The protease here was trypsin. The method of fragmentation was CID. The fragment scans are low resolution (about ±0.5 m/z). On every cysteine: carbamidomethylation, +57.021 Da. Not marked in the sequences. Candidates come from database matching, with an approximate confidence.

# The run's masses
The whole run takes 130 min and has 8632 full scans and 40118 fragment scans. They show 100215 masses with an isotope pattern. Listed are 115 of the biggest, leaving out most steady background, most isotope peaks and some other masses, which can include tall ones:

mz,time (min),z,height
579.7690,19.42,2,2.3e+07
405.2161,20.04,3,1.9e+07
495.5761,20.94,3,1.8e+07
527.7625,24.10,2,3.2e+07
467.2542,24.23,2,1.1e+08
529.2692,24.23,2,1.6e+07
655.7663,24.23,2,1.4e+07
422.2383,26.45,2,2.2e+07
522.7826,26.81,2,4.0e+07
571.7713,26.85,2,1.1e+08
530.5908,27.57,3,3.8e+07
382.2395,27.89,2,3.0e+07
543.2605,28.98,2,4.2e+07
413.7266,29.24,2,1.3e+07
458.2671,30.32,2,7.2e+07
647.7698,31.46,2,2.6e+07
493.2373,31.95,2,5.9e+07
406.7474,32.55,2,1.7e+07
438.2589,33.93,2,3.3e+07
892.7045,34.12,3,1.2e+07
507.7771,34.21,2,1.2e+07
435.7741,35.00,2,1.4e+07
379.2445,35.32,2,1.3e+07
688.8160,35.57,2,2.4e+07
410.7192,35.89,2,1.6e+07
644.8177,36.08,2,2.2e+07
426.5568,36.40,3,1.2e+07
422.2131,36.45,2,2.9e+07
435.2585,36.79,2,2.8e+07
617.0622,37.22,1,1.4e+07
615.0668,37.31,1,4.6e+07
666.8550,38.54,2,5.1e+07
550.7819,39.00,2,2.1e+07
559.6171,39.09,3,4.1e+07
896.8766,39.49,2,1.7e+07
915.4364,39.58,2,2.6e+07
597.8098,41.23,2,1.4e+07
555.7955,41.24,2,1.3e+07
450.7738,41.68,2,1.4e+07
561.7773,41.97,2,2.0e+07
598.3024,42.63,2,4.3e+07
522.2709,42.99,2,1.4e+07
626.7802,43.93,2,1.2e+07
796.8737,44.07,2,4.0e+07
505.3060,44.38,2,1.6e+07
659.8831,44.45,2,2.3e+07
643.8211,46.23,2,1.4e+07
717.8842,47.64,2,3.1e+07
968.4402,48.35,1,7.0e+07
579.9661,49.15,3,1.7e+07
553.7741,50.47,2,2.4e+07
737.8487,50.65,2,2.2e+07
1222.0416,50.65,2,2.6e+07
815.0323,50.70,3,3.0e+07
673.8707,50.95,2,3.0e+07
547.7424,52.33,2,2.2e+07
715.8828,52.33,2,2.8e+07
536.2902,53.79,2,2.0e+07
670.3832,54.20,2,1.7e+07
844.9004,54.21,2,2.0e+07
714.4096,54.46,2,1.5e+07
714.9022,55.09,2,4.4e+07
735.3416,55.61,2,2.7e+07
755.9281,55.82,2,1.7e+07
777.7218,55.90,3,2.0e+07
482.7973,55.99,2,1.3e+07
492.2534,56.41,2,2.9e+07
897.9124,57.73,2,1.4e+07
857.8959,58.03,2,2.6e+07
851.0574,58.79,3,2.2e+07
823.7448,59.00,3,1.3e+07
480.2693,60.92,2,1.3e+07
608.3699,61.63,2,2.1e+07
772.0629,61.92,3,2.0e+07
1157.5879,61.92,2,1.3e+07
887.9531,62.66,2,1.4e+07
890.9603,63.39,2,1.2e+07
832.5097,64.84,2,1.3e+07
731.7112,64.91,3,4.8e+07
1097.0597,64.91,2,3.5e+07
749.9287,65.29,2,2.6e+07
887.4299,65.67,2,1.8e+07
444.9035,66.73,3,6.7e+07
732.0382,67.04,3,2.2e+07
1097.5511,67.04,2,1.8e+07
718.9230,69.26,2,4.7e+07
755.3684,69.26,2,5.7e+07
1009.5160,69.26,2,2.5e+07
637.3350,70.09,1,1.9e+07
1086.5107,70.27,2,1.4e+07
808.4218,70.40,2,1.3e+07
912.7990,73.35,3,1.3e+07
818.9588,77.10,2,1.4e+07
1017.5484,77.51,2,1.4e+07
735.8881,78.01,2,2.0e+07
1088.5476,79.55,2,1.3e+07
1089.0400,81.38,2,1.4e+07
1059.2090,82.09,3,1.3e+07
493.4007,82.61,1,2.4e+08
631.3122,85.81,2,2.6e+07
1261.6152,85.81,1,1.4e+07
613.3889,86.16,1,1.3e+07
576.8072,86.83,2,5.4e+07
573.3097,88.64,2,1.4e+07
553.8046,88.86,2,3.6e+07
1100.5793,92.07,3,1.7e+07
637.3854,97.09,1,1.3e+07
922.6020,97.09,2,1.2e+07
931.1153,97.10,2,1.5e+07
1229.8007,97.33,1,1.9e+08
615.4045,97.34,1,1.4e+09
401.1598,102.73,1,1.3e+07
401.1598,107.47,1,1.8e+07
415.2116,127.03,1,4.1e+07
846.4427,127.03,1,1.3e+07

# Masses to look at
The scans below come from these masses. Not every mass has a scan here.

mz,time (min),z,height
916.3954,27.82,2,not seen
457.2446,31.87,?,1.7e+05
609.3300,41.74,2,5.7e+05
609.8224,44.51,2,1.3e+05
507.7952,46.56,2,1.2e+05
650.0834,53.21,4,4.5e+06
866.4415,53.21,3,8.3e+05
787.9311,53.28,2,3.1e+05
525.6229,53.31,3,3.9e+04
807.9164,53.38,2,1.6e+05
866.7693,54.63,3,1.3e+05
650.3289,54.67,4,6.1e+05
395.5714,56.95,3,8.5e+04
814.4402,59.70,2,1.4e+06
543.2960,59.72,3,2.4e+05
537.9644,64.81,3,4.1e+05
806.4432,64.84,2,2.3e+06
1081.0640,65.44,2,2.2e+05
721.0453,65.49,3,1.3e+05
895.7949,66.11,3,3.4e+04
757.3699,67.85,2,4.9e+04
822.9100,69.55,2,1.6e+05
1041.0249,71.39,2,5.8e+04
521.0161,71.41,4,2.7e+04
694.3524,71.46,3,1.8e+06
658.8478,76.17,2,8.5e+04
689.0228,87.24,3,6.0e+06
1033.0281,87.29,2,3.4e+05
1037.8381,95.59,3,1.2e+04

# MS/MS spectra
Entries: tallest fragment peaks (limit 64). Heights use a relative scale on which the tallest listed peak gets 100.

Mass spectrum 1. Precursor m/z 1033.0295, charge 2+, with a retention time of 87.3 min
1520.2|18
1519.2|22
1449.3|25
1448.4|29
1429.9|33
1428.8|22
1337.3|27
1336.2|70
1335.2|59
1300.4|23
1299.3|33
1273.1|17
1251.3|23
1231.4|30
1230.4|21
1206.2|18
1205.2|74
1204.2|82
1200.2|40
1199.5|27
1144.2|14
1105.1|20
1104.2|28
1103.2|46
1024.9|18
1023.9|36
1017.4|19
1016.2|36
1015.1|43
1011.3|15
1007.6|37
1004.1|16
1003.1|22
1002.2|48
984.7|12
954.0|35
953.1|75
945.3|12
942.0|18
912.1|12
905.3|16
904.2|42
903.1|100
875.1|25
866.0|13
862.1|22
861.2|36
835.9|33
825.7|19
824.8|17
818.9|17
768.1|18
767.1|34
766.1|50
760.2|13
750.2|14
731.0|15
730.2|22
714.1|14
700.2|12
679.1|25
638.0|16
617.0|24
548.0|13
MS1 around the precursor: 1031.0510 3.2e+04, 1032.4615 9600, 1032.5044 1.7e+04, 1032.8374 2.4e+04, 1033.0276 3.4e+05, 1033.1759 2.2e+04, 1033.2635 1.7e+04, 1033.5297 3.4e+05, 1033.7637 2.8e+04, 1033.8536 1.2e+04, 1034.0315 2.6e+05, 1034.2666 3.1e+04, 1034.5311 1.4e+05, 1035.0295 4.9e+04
Rank 1: FGIVEALMTTVHSMTATQK, probability 99%
Fragment annotation: 548.0 y5, 617.0 b6, 679.1 y6, 730.2 b7, 760.2 y14²⁺, 766.1 y7, 824.8 y15²⁺, 861.2 b8, 862.1 b8 M+1, 903.1 y8, 904.2 y8 M+1, 1002.2 y9, 1003.1 y9 M+1, 1023.9 parent-H2O²⁺, 1103.2 y10, 1104.2 y10 M+1, 1204.2 y11, 1205.2 y11 M+1, 1299.3 b12, 1300.4 b12 M+1, 1335.2 y12, 1448.4 y13, 1449.3 y13 M+1

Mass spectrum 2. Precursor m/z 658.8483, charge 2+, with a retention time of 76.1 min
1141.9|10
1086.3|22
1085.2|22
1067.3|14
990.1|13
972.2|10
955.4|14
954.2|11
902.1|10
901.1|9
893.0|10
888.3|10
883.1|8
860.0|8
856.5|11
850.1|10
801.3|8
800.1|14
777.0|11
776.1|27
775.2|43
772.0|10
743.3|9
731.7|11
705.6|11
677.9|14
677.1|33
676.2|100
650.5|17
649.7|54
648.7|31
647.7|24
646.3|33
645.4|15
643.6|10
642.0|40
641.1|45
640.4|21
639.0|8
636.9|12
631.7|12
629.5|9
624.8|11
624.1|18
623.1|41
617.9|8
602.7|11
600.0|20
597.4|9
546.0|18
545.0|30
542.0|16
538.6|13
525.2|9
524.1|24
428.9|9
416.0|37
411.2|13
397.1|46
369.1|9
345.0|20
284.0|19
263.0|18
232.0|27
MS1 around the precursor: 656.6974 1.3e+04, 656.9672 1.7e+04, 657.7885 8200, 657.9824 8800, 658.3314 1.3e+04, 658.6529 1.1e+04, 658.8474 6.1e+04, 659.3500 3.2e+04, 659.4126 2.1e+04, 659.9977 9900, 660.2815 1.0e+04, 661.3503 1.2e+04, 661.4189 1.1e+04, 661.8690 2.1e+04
Rank 1: EALDLVMEAIGR, probability 99%
Fragment annotation: 232.0 y2, 345.0 y3, 416.0 y4, 428.9 b4, 524.1 b5-H2O, 525.2 b5-H2O M+1, 542.0 b5, 545.0 y5, 623.1 b6-H2O, 624.1 b6-H2O M+1, 641.1 b6, 649.7 parent-H2O²⁺, 676.2 y6, 677.1 y6 M+1, 772.0 b7, 775.2 y7, 776.1 y7 M+1, 888.3 y8, 901.1 b8, 954.2 b9-H2O, 972.2 b9, 1067.3 b10-H2O

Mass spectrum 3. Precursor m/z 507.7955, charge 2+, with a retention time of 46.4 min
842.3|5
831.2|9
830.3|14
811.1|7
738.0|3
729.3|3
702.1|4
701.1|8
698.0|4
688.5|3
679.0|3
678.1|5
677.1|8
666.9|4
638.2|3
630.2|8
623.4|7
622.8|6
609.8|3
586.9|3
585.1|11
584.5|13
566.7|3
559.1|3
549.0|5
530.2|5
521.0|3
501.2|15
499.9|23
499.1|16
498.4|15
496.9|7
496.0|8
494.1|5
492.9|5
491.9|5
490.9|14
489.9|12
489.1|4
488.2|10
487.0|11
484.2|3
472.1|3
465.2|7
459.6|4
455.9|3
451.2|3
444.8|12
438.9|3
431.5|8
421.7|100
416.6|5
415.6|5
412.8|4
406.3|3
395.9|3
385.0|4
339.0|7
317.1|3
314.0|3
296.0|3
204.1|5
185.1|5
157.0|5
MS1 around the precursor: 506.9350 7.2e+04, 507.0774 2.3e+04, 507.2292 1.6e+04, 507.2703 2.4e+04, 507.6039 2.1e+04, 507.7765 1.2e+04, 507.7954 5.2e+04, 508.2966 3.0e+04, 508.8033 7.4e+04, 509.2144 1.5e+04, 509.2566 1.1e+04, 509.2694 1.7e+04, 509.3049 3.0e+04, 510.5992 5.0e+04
Rank 1: ALEAAEILGK, probability 99%
Fragment annotation: 157.0 a2, 185.1 b2, 204.1 y2, 296.0 b3-H2O, 314.0 b3, 317.1 y3, 385.0 b4, 498.4 parent-H2O²⁺, 585.1 b6, 630.2 y6, 830.3 y8, 831.2 y8 M+1

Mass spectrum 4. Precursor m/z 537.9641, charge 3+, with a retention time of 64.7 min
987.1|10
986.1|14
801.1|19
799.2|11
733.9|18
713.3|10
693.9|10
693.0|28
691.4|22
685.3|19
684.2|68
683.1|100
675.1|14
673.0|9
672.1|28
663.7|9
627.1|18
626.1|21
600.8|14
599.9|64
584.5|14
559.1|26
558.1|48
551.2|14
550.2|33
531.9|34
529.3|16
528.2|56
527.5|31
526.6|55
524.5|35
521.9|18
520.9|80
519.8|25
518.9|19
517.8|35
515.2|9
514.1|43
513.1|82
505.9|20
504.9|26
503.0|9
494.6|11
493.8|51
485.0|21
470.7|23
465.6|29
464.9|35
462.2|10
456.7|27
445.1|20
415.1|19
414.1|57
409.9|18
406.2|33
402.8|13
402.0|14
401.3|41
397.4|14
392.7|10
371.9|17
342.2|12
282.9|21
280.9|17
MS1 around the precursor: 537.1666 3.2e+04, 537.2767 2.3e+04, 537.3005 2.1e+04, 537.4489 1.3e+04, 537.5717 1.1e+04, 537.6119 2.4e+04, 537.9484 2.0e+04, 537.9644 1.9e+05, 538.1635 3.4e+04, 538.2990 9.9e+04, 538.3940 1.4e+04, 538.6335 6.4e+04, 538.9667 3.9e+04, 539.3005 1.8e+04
Rank 1: MVDVLNEQGIVPGIK, probability 99%
Fragment annotation: 342.2 y7²⁺, 401.3 b7²⁺, 406.2 y8²⁺, 414.1 y4, 415.1 y4 M+1, 445.1 b4, 464.9 b8²⁺, 470.7 y9²⁺, 493.8 b9²⁺, 513.1 y5, 528.2 y10²⁺, 531.9 parent-H2O³⁺, 550.2 b10²⁺, 558.1 b5, 584.5 y11²⁺, 599.9 b11²⁺, 626.1 y6, 672.1 b6, 673.0 b6 M+1, 683.1 y7, 691.4 y13²⁺

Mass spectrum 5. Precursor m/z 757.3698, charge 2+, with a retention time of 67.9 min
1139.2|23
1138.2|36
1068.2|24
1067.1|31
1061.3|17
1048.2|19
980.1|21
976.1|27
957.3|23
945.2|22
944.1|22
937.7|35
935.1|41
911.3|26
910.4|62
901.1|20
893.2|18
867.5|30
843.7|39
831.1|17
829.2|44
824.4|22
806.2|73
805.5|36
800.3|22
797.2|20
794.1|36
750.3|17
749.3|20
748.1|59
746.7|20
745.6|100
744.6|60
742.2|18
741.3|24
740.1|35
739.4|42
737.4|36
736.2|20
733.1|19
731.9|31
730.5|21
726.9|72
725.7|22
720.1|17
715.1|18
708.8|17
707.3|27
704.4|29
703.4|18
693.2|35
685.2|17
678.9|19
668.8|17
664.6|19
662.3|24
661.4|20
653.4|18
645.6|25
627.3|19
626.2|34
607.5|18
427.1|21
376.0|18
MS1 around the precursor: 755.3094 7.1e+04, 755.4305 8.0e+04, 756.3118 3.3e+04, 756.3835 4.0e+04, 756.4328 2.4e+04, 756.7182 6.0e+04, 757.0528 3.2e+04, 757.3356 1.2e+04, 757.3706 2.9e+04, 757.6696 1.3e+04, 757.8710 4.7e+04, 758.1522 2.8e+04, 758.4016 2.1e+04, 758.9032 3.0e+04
Rank 1: VYIASWDEFVER, probability 90%
Fragment annotation: 376.0 b3, 626.2 y10²⁺, 678.9 y5, 720.1 b6, 748.1 parent-H2O²⁺, 794.1 y6, 980.1 y7, 1067.1 y8, 1068.2 y8 M+1, 1138.2 y9, 1139.2 y9 M+1

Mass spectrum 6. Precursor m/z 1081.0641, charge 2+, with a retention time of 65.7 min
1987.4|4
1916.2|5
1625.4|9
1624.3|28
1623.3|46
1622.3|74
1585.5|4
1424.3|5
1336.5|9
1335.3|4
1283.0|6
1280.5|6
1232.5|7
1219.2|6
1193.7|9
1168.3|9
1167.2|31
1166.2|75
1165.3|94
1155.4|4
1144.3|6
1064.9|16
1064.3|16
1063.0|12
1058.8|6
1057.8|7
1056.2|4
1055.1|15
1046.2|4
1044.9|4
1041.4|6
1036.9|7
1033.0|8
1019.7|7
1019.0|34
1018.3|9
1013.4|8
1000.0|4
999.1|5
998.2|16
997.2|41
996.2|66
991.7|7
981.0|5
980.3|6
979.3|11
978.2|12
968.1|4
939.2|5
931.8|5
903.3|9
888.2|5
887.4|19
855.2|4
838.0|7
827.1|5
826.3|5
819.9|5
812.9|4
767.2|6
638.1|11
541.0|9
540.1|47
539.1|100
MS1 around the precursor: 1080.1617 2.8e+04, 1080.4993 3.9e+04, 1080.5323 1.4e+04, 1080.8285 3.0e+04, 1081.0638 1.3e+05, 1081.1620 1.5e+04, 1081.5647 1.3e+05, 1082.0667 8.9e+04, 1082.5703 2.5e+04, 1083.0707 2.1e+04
Rank 1: AVEYLYSGIPETAEVPPVAR, probability 99%
Fragment annotation: 539.1 y5, 540.1 y5 M+1, 638.1 y6, 767.2 y7, 826.3 b7, 855.2 a8, 939.2 y9, 978.2 b9-H2O, 996.2 b9, 997.2 b9 M+1, 1165.3 y11, 1166.2 y11 M+1, 1585.5 y15

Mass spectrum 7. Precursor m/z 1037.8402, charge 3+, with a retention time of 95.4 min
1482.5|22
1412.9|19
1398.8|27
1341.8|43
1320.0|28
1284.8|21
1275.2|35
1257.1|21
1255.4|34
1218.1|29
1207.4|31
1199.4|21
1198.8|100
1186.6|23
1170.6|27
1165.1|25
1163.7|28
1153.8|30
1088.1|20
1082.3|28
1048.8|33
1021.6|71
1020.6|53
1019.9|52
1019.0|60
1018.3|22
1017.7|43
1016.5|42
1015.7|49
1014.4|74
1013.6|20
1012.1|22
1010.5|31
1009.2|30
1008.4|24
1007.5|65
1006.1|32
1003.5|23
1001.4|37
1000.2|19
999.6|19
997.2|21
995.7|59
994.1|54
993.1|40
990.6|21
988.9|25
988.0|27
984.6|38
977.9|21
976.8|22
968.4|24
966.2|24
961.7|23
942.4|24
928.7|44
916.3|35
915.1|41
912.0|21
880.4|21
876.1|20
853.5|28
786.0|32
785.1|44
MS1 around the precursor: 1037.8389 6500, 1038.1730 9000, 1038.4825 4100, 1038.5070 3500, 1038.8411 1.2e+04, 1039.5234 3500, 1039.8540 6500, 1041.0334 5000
Rank 1: ASEWEIGYNAMVDKFENLVESGVIDPAK, probability 99%
Fragment annotation: 915.1 y9, 993.1 b17²⁺, 995.7 y18²⁺, 997.2 y10-NH3, 1014.4 y10, 1163.7 b20²⁺, 1198.8 y22²⁺, 1207.4 b21²⁺, 1255.4 y23²⁺, 1284.8 b23²⁺, 1341.8 b24²⁺, 1398.8 b25²⁺, 1412.9 y25²⁺

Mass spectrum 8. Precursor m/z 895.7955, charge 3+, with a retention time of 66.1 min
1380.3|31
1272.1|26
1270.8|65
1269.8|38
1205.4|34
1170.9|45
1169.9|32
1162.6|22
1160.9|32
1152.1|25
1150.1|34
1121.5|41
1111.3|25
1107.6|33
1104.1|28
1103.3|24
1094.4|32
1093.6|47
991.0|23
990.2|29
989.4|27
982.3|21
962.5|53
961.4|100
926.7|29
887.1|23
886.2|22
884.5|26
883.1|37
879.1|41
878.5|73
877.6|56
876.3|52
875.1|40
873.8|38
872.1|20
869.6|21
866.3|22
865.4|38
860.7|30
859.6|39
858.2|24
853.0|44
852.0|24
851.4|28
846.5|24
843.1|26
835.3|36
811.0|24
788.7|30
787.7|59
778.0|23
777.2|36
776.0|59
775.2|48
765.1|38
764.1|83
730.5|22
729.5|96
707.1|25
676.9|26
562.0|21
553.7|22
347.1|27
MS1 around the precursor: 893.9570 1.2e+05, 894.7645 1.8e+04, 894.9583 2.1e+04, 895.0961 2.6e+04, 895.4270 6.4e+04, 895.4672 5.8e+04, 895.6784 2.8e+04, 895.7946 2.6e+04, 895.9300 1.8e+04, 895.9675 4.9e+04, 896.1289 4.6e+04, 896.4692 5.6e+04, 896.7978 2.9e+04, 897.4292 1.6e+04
Rank 1: DRPAASVNPVVVQQLEFAGCTVAEK, probability 90%
Fragment annotation: 347.1 y3, 553.7 b11²⁺, 676.9 y12²⁺, 764.1 y7, 765.1 y7 M+1, 787.7 b15²⁺, 835.3 y8, 961.4 b18²⁺, 982.3 y9, 990.2 b19²⁺, 1111.3 y10, 1205.4 b23²⁺ or b12

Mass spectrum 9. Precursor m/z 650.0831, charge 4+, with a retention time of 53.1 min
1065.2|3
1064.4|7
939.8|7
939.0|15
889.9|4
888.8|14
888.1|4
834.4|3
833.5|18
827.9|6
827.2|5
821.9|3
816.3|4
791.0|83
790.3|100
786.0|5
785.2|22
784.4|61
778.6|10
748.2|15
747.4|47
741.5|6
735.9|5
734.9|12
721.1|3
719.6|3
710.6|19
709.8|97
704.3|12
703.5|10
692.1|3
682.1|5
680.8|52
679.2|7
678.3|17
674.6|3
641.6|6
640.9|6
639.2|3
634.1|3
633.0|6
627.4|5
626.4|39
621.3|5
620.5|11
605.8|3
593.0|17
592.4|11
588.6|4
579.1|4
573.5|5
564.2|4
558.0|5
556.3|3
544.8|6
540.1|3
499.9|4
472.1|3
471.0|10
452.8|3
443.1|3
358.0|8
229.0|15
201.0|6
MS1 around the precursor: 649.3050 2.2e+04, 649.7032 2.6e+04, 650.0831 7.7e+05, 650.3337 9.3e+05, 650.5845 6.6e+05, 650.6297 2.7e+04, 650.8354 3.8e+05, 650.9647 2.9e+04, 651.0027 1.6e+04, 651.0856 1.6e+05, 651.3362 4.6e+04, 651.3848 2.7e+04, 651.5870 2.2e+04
Rank 1: VEELSYTGSYLDIEKPINAGDRK, probability 99%
Fragment annotation: 201.0 a2, 229.0 b2, 358.0 b3, 471.0 b4, 472.1 b4 M+1, 540.1 b5-H2O, 620.5 y17-H2O³⁺ or y11²⁺, 626.4 y17³⁺, 678.3 y12²⁺, 680.8 y18³⁺, 709.8 y19³⁺, 721.1 b6, 734.9 y13²⁺, 747.4 y20³⁺, 790.3 y21³⁺, 816.3 y14²⁺, 833.5 y22³⁺, 888.8 y16²⁺, 939.0 y17²⁺

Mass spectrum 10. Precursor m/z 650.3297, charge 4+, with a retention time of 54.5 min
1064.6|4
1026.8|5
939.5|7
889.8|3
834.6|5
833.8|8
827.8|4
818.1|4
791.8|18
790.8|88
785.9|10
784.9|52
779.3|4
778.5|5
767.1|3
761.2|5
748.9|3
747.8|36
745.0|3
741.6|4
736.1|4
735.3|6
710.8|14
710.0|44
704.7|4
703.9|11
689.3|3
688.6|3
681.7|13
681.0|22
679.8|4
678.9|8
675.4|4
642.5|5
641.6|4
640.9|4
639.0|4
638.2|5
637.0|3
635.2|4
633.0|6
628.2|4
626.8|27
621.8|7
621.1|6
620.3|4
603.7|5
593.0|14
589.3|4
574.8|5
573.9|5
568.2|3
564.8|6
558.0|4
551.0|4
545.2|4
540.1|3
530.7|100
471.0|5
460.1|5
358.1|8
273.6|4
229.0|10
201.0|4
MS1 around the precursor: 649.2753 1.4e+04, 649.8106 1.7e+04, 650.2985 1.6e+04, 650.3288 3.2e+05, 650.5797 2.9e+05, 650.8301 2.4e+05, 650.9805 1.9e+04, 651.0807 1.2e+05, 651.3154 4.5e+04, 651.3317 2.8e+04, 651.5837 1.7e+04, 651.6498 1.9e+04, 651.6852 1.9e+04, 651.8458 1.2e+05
Compared with scan 9, the neutral mass is about 0.99 Da heavier. Recurring here: scan 9's b2, b3, y17³⁺, y19³⁺, y20³⁺ and y22³⁺.
Rank 1: VEELSYTGSYLDIEKPIN[+0.9840]AGDRK, probability 85%; anything else, probability 15%
Fragment annotation: 229.0 b2, 358.1 b3, 593.0 y16³⁺, 626.8 y17³⁺, 678.9 y12²⁺, 710.0 y19³⁺, 747.8 y20³⁺, 784.9 y21-H2O³⁺, 790.8 y21³⁺, 833.8 y22³⁺, 939.5 y17²⁺, 1064.6 y19²⁺

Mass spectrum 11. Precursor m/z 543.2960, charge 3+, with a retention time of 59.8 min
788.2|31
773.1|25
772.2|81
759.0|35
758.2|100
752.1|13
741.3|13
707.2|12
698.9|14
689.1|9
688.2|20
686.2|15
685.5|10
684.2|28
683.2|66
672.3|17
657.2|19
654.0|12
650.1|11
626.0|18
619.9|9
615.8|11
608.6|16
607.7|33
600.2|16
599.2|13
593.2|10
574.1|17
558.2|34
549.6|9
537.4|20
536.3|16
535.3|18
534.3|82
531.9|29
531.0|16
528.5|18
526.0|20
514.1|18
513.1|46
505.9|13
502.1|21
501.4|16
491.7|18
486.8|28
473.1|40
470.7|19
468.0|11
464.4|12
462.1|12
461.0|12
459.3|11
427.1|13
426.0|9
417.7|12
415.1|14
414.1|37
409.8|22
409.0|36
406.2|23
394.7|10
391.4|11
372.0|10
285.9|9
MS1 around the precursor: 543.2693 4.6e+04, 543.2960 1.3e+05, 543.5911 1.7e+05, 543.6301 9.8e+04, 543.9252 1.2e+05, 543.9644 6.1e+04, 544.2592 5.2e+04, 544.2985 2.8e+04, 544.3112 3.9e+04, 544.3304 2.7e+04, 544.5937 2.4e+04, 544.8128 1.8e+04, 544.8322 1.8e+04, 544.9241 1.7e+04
Relative to scan 4, this peptide measures about 16.00 Da heavier. Recurring here: scan 4's y4, y5, y7, y8²⁺ and y9²⁺. Shifted by that mass, divided by the ion's charge: that scan's b4 to 461.0, b5 to 574.1, b6 to 688.2, b7²⁺ to 409.0, b8²⁺ to 473.1.
Rank 1: M[+15.9949]VDVLNEQGIVPGIK, probability 99%
Fragment annotation: 406.2 y8²⁺, 409.0 b7²⁺, 414.1 y4, 415.1 y4 M+1, 461.0 b4, 470.7 y9²⁺, 473.1 b8²⁺, 513.1 y5, 514.1 y5 M+1, 558.2 b10²⁺, 574.1 b5, 607.7 b11²⁺, 683.2 y7, 684.2 y7 M+1, 688.2 b6, 689.1 b6 M+1, 741.3 b14²⁺ or y14²⁺

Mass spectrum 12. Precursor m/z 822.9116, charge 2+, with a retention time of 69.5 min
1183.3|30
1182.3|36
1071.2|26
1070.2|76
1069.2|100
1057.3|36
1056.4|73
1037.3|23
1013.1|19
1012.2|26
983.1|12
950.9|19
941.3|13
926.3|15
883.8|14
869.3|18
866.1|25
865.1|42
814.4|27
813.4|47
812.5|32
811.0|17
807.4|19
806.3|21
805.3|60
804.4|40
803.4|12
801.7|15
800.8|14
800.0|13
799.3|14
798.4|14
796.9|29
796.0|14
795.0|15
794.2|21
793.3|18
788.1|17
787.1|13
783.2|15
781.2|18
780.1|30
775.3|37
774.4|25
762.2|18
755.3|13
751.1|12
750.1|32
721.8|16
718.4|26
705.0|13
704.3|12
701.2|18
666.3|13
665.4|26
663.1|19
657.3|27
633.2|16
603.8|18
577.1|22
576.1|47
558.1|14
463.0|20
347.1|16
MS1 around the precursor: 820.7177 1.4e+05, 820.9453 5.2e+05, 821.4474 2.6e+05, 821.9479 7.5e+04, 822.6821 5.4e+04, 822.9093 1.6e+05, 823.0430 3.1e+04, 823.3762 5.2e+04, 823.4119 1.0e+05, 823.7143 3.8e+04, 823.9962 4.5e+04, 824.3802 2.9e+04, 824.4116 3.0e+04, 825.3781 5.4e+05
Rank 1: DSLFLGFDSSTQSLK, probability 99%
Fragment annotation: 347.1 y3, 463.0 b4, 558.1 y5-H2O or b5-H2O, 576.1 y5, 577.1 y5 M+1, 633.2 b6, 663.1 y6, 721.8 y13²⁺, 750.1 y7, 751.1 y7 M+1, 762.2 b7-H2O, 780.1 b7, 781.2 b7 M+1, 865.1 y8, 866.1 y8 M+1, 1012.2 y9, 1013.1 y9 M+1, 1069.2 y10 or b10, 1182.3 y11, 1183.3 y11 M+1

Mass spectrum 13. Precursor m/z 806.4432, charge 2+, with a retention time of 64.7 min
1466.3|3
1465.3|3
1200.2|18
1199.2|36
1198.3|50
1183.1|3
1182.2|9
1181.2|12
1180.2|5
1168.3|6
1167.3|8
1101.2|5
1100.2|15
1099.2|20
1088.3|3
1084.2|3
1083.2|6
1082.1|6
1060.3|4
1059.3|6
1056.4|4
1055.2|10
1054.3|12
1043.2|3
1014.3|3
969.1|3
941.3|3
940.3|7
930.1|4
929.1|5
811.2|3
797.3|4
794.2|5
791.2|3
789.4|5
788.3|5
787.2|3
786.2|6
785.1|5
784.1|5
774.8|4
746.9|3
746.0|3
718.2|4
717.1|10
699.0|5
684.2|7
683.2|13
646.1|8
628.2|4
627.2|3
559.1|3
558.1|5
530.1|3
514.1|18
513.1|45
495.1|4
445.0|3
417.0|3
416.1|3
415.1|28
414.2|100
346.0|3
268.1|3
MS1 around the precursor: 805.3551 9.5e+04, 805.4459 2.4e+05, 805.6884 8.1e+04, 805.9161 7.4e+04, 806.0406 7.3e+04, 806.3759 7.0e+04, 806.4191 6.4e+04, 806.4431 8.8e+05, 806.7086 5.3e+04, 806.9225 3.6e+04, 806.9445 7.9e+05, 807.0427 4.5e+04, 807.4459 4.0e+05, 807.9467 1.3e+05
The same neutral mass as scan 4, at another charge and at about the same time. Recurring here: scan 4's b4, b5, y4, y5 and y7.
Rank 1: MVDVLNEQGIVPGIK, probability 99%
Fragment annotation: 346.0 b3, 414.2 y4, 415.1 y4 M+1, 445.0 b4, 495.1 y5-H2O, 513.1 y5, 514.1 y5 M+1, 530.1 a5, 558.1 b5, 683.2 y7, 684.2 y7 M+1, 784.1 b7-NH3, 794.2 y8-NH3, 797.3 parent-H2O²⁺, 811.2 y8, 929.1 b8, 940.3 y9, 941.3 y9 M+1, 969.1 b9-NH3, 1054.3 y10, 1082.1 b10-NH3, 1099.2 b10, 1100.2 b10 M+1, 1167.3 y11, 1168.3 y11 M+1, 1180.2 b11-H2O, 1181.2 b11-NH3, 1182.2 b11-NH3 M+1, 1198.3 b11, 1199.2 b11 M+1, 1465.3 b14, 1466.3 b14 M+1

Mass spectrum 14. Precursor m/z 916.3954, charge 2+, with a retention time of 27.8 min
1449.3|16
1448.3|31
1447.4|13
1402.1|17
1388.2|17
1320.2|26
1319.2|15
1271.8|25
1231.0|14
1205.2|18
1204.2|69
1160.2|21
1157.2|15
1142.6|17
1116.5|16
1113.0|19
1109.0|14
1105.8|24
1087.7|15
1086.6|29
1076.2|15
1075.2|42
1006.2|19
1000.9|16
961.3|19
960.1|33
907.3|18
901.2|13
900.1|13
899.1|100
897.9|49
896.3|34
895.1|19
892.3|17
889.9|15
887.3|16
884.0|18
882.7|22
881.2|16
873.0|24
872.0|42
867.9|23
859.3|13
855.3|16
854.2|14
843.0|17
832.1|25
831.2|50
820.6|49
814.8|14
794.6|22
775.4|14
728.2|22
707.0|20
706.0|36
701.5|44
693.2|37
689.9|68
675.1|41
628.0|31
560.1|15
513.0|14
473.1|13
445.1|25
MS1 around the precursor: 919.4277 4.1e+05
Rank 1: PSAEGADEDEGVDDQAVK, probability 99%
Fragment annotation: 445.1 y4, 513.0 b6, 560.1 y5, 628.0 b7, 675.1 y6, 831.2 y8, 832.1 y8 M+1, 867.9 y17²⁺, 872.0 b9, 873.0 b9 M+1, 907.3 parent-H2O²⁺, 960.1 y9, 1075.2 y10, 1076.2 y10 M+1, 1157.2 b12, 1204.2 y11, 1205.2 y11 M+1, 1447.4 y14

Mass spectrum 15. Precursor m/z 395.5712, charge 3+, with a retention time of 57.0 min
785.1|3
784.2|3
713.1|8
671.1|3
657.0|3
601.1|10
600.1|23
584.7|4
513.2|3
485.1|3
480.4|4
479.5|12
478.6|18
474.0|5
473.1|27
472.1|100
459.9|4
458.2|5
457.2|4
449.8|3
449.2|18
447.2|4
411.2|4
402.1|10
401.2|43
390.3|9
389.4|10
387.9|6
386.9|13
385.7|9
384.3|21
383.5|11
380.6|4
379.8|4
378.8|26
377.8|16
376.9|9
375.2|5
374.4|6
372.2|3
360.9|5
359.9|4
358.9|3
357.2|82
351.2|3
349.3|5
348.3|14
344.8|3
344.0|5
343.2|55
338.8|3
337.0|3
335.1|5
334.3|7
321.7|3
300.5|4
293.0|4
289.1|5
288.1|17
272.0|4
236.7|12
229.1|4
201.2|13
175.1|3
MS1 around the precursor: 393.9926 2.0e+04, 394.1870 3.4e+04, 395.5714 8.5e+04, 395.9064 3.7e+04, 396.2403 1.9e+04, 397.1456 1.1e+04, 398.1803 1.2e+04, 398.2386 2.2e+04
Rank 1: LDSGVLSKIPR, probability 60%; anything else, probability 40%
Fragment annotation: 175.1 y1, 229.1 b2, 236.7 b5²⁺, 272.0 y2, 288.1 a3, 300.5 y5²⁺, 348.3 y6-H2O²⁺, 357.2 y6²⁺, 389.4 parent-H2O³⁺, 401.2 b8²⁺, 457.2 b9²⁺, 472.1 b5, 473.1 b5 M+1, 478.6 y9²⁺, 513.2 y4, 600.1 y5, 601.1 y5 M+1, 713.1 y6

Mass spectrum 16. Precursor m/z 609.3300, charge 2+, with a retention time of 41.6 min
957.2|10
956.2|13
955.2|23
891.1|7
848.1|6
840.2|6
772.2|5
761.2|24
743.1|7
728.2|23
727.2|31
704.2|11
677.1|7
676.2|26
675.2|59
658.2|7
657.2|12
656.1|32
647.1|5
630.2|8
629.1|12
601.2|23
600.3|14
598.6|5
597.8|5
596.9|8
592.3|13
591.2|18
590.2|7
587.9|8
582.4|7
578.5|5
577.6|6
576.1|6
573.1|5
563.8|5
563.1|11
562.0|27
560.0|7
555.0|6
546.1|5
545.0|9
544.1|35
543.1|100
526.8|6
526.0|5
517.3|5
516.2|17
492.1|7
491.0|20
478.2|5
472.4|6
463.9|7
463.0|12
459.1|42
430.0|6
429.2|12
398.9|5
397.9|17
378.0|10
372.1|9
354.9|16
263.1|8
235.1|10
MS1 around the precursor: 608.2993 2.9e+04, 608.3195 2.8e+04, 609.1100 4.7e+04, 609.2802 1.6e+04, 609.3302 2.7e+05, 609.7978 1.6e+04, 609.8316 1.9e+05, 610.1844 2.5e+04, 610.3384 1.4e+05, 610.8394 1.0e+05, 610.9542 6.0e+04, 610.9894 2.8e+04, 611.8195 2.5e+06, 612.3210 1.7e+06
Rank 1: YVDIAIPANNK, probability 99%
Fragment annotation: 235.1 a2, 263.1 b2, 378.0 b3, 463.0 a4, 478.2 y9²⁺, 491.0 b4, 492.1 b4 M+1, 526.0 y5-NH3, 543.1 y5, 544.1 y5 M+1, 562.0 b5, 563.1 b5 M+1, 600.3 parent-H2O²⁺, 656.1 y6, 675.2 b6, 676.2 b6 M+1, 727.2 y7, 772.2 b7, 955.2 y9, 956.2 y9 M+1

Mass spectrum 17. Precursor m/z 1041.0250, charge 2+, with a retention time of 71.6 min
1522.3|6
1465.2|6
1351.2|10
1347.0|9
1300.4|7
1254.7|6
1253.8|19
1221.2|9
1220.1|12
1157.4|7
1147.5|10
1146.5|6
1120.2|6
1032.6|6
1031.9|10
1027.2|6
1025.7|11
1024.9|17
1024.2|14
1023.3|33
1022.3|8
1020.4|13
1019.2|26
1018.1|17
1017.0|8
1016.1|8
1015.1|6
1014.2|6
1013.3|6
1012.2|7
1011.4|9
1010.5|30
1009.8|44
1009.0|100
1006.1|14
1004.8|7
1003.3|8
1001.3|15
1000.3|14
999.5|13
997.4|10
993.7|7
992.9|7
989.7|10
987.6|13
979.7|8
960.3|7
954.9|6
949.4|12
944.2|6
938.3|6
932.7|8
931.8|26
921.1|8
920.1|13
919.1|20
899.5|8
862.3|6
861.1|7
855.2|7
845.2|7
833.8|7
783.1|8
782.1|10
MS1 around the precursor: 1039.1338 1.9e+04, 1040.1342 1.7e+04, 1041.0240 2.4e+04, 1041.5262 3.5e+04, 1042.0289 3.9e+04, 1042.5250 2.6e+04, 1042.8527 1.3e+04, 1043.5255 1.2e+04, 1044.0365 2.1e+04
Compared with scan 1, the neutral mass is about 15.99 Da heavier. Shared peaks include scan 1's b8. Shifted by that mass: that scan's y7 to 782.1, y8 to 919.1, y9 to 1018.1, y11 to 1220.1, y12 to 1351.2.
Rank 1: FGIVEALMTTVHSM[+15.9949]TATQK, probability 90%
Fragment annotation: 782.1 y7, 861.1 b8, 919.1 y8, 920.1 y8 M+1, 944.2 b9-H2O, 1000.3 y9-H2O, 1018.1 y9, 1031.9 parent-H2O²⁺, 1220.1 y11, 1221.2 y11 M+1, 1351.2 y12

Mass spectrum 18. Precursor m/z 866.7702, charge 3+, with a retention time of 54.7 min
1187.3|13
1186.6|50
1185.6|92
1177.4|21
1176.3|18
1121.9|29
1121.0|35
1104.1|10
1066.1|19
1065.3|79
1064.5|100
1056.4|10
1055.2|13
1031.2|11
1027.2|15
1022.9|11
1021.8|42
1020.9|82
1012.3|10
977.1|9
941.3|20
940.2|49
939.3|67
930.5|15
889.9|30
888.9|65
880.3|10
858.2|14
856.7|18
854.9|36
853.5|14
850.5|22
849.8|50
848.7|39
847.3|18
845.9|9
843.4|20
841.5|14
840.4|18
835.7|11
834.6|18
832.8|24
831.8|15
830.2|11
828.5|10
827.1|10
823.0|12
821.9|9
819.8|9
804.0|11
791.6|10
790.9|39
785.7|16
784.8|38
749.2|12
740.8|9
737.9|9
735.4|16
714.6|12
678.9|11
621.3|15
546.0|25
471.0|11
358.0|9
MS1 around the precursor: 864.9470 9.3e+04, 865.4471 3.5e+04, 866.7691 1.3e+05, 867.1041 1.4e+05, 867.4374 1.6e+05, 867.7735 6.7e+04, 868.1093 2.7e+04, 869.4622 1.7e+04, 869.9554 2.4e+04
Same neutral mass as scan 10, at another charge and at about the same time. Recurring here: scan 10's b3, y12²⁺, y17²⁺, y19²⁺ and y21³⁺.
Rank 1: VEELSYTGSYLDIEKPIN[+0.9840]AGDRK, probability 85%; anything else, probability 15%
Fragment annotation: 358.0 b3, 621.3 y11²⁺, 678.9 y12²⁺, 735.4 y13²⁺, 790.9 y21³⁺, 791.6 b14-H2O²⁺, 853.5 y8-H2O, 888.9 y16²⁺, 939.3 y17²⁺, 1020.9 y18²⁺, 1027.2 b18²⁺, 1064.5 y19²⁺, 1121.0 y20²⁺, 1185.6 y21²⁺

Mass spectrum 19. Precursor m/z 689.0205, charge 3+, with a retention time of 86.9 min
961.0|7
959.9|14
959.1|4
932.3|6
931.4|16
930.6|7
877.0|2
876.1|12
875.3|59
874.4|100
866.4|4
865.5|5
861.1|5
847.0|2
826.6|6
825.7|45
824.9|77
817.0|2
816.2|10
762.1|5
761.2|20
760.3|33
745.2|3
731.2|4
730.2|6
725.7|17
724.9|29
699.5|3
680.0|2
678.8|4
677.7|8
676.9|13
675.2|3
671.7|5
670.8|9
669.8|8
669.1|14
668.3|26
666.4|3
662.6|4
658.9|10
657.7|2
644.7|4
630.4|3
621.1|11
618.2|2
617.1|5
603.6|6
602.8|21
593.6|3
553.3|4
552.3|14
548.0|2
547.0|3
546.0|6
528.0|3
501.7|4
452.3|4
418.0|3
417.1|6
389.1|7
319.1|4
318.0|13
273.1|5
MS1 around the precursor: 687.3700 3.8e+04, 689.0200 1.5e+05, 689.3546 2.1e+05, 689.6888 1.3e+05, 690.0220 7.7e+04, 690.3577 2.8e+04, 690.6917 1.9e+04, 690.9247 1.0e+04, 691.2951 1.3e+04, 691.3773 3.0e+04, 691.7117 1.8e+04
Rank 1: FGIVEALMTTVHSMTATQK, probability 99%
Fragment annotation: 318.0 b3, 417.1 b4, 552.3 y10²⁺, 602.8 y11²⁺, 621.1 y17³⁺, 668.3 y12²⁺, 724.9 y13²⁺, 760.3 y14²⁺, 824.9 y15²⁺, 874.4 y16²⁺, 931.4 y17²⁺, 959.9 b18²⁺ or y18²⁺

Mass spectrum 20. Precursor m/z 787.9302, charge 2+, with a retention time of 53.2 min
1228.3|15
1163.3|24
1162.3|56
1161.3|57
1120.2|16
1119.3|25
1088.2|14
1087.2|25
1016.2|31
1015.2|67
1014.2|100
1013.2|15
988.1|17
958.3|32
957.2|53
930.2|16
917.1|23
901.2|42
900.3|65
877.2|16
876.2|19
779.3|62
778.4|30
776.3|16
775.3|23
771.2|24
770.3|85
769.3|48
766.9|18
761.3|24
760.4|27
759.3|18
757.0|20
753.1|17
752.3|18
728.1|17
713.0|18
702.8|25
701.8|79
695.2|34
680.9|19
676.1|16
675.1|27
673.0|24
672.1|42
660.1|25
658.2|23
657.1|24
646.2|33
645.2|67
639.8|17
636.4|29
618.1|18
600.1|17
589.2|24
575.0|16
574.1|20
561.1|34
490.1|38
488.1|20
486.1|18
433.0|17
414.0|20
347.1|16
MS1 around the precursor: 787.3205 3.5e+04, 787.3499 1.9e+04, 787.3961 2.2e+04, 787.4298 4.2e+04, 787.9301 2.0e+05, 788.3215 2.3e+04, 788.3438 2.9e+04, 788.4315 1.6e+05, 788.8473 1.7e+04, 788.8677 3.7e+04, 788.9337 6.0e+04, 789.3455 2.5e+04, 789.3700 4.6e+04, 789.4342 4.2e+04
Rank 1: TALQFGGPSAANLTVK, probability 99%
Fragment annotation: 347.1 y3, 414.0 b4, 561.1 b5, 574.1 y5, 600.1 b6-H2O, 618.1 b6, 645.2 y6, 646.2 y6 M+1, 657.1 b7-H2O, 675.1 b7, 676.1 b7 M+1, 701.8 y14²⁺, 900.3 y9, 901.2 y9 M+1, 930.2 b10, 957.2 y10, 958.3 y10 M+1, 1014.2 y11, 1015.2 y11 M+1, 1161.3 y12, 1228.3 b13

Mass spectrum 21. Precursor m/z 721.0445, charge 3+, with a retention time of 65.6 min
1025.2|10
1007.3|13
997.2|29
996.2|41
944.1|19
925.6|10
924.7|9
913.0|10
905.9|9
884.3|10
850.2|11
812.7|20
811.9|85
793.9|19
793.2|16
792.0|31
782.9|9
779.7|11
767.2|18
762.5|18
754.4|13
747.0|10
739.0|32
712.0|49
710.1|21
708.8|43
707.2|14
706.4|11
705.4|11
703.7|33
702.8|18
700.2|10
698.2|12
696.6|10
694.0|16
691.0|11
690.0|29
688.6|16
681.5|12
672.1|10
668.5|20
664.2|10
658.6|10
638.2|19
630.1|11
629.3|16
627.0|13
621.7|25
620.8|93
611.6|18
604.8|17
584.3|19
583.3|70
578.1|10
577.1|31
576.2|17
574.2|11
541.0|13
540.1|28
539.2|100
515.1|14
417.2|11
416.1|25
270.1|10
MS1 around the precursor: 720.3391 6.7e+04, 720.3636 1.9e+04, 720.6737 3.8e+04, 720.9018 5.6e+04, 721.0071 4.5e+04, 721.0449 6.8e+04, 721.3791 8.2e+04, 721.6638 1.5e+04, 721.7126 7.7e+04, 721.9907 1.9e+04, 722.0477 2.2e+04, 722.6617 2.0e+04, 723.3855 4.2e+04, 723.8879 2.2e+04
The same neutral mass as scan 6, in a different charge state and at about the same time. The peaks in common include that scan's y5, y6 and y7.
Rank 1: AVEYLYSGIPETAEVPPVAR, probability 90%
Fragment annotation: 270.1 y5²⁺, 539.2 y5, 540.1 y5 M+1, 576.2 b5, 583.3 y11²⁺, 611.6 b11²⁺, 638.2 y6, 668.5 y13²⁺, 712.0 y14²⁺, 739.0 b6, 762.5 b14²⁺, 767.2 y7, 811.9 b15²⁺, 996.2 b9 or y18²⁺

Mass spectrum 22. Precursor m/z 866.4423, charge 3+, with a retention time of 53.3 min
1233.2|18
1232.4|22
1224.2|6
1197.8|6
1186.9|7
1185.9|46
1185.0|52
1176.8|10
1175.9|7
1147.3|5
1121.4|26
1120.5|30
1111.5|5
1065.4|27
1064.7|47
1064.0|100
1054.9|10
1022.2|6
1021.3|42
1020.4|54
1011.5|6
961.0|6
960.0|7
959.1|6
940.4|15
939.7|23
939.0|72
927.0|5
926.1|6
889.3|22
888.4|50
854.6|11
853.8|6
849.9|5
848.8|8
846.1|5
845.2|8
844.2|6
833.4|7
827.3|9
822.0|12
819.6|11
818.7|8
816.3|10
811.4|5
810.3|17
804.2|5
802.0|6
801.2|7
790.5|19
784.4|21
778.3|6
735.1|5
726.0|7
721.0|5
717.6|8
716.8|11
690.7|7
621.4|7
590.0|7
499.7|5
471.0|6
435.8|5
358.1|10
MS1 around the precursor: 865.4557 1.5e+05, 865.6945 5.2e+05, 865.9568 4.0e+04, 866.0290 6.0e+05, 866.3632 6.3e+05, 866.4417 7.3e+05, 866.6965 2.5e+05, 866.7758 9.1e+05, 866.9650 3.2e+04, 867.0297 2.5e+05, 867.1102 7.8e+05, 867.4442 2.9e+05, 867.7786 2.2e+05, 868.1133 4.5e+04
The same neutral mass as scan 9, in a different charge state and at about the same time. Shared peaks include scan 9's b3, y13²⁺, y14²⁺, y16²⁺, y17²⁺ and y21³⁺.
Rank 1: VEELSYTGSYLDIEKPINAGDRK, probability 90%
Fragment annotation: 358.1 b3, 435.8 y8²⁺, 735.1 y13²⁺, 790.5 y21³⁺, 816.3 y14²⁺, 888.4 y16²⁺, 939.0 y17²⁺, 1020.4 y18²⁺, 1064.0 y19²⁺, 1120.5 y20²⁺, 1185.0 y21²⁺

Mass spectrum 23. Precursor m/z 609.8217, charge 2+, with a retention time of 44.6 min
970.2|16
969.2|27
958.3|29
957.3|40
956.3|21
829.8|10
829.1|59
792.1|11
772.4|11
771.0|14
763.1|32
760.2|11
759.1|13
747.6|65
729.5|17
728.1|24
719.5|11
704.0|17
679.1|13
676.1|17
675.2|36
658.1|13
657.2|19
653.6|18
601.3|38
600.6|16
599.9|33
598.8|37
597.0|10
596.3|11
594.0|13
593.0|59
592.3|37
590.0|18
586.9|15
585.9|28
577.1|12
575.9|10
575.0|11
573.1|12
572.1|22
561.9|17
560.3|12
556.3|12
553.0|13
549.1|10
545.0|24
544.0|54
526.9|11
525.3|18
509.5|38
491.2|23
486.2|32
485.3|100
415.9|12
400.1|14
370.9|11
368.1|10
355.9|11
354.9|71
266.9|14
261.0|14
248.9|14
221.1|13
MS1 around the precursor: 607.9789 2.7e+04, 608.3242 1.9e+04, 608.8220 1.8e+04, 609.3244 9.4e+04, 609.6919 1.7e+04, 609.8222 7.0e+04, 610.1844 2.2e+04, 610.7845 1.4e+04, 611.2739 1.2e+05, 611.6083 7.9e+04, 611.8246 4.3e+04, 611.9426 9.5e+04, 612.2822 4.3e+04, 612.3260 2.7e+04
Relative to scan 16, the neutral mass is about 0.98 Da heavier. The peaks in common include scan 16's b4, b6 and b7.
Rank 1: YVDIAIPAN[+0.9840]NK, probability 80%; YVDIAIPANN[+0.9840]K, probability 15%
Too few site-determining ions to place the modification firmly.
Fragment annotation (top candidate): 261.0 y2, 491.2 b4, 544.0 y5, 545.0 y5 M+1, 600.6 parent-H2O²⁺, 657.2 y6, 675.2 b6, 676.1 b6 M+1, 728.1 y7, 772.4 b7, 956.3 y9

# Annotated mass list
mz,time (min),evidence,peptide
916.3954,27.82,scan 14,PSAEGADEDEGVDDQAVK
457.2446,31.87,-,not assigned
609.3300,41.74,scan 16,YVDIAIPANNK
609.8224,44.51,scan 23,YVDIAIPAN[+0.9840]NK (site uncertain)
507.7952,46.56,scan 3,ALEAAEILGK
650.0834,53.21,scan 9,VEELSYTGSYLDIEKPINAGDRK
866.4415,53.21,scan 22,VEELSYTGSYLDIEKPINAGDRK
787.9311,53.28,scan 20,TALQFGGPSAANLTVK
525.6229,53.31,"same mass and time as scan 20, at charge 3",TALQFGGPSAANLTVK
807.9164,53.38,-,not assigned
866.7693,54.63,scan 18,VEELSYTGSYLDIEKPIN[+0.9840]AGDRK
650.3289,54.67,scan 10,VEELSYTGSYLDIEKPIN[+0.9840]AGDRK
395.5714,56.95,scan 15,LDSGVLSKIPR (uncertain)
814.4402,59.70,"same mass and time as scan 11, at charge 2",M[+15.9949]VDVLNEQGIVPGIK
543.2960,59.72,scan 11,M[+15.9949]VDVLNEQGIVPGIK
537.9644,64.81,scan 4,MVDVLNEQGIVPGIK
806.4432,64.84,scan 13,MVDVLNEQGIVPGIK
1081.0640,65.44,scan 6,AVEYLYSGIPETAEVPPVAR
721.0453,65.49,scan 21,AVEYLYSGIPETAEVPPVAR
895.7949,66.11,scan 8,DRPAASVNPVVVQQLEFAGCTVAEK
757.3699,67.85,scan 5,VYIASWDEFVER
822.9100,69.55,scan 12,DSLFLGFDSSTQSLK
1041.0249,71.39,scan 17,FGIVEALMTTVHSM[+15.9949]TATQK
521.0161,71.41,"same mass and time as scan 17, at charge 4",FGIVEALMTTVHSM[+15.9949]TATQK
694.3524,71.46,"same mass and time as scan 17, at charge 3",FGIVEALMTTVHSM[+15.9949]TATQK
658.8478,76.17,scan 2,EALDLVMEAIGR
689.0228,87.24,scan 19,FGIVEALMTTVHSMTATQK
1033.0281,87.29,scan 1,FGIVEALMTTVHSMTATQK
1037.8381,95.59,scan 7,ASEWEIGYNAMVDKFENLVESGVIDPAK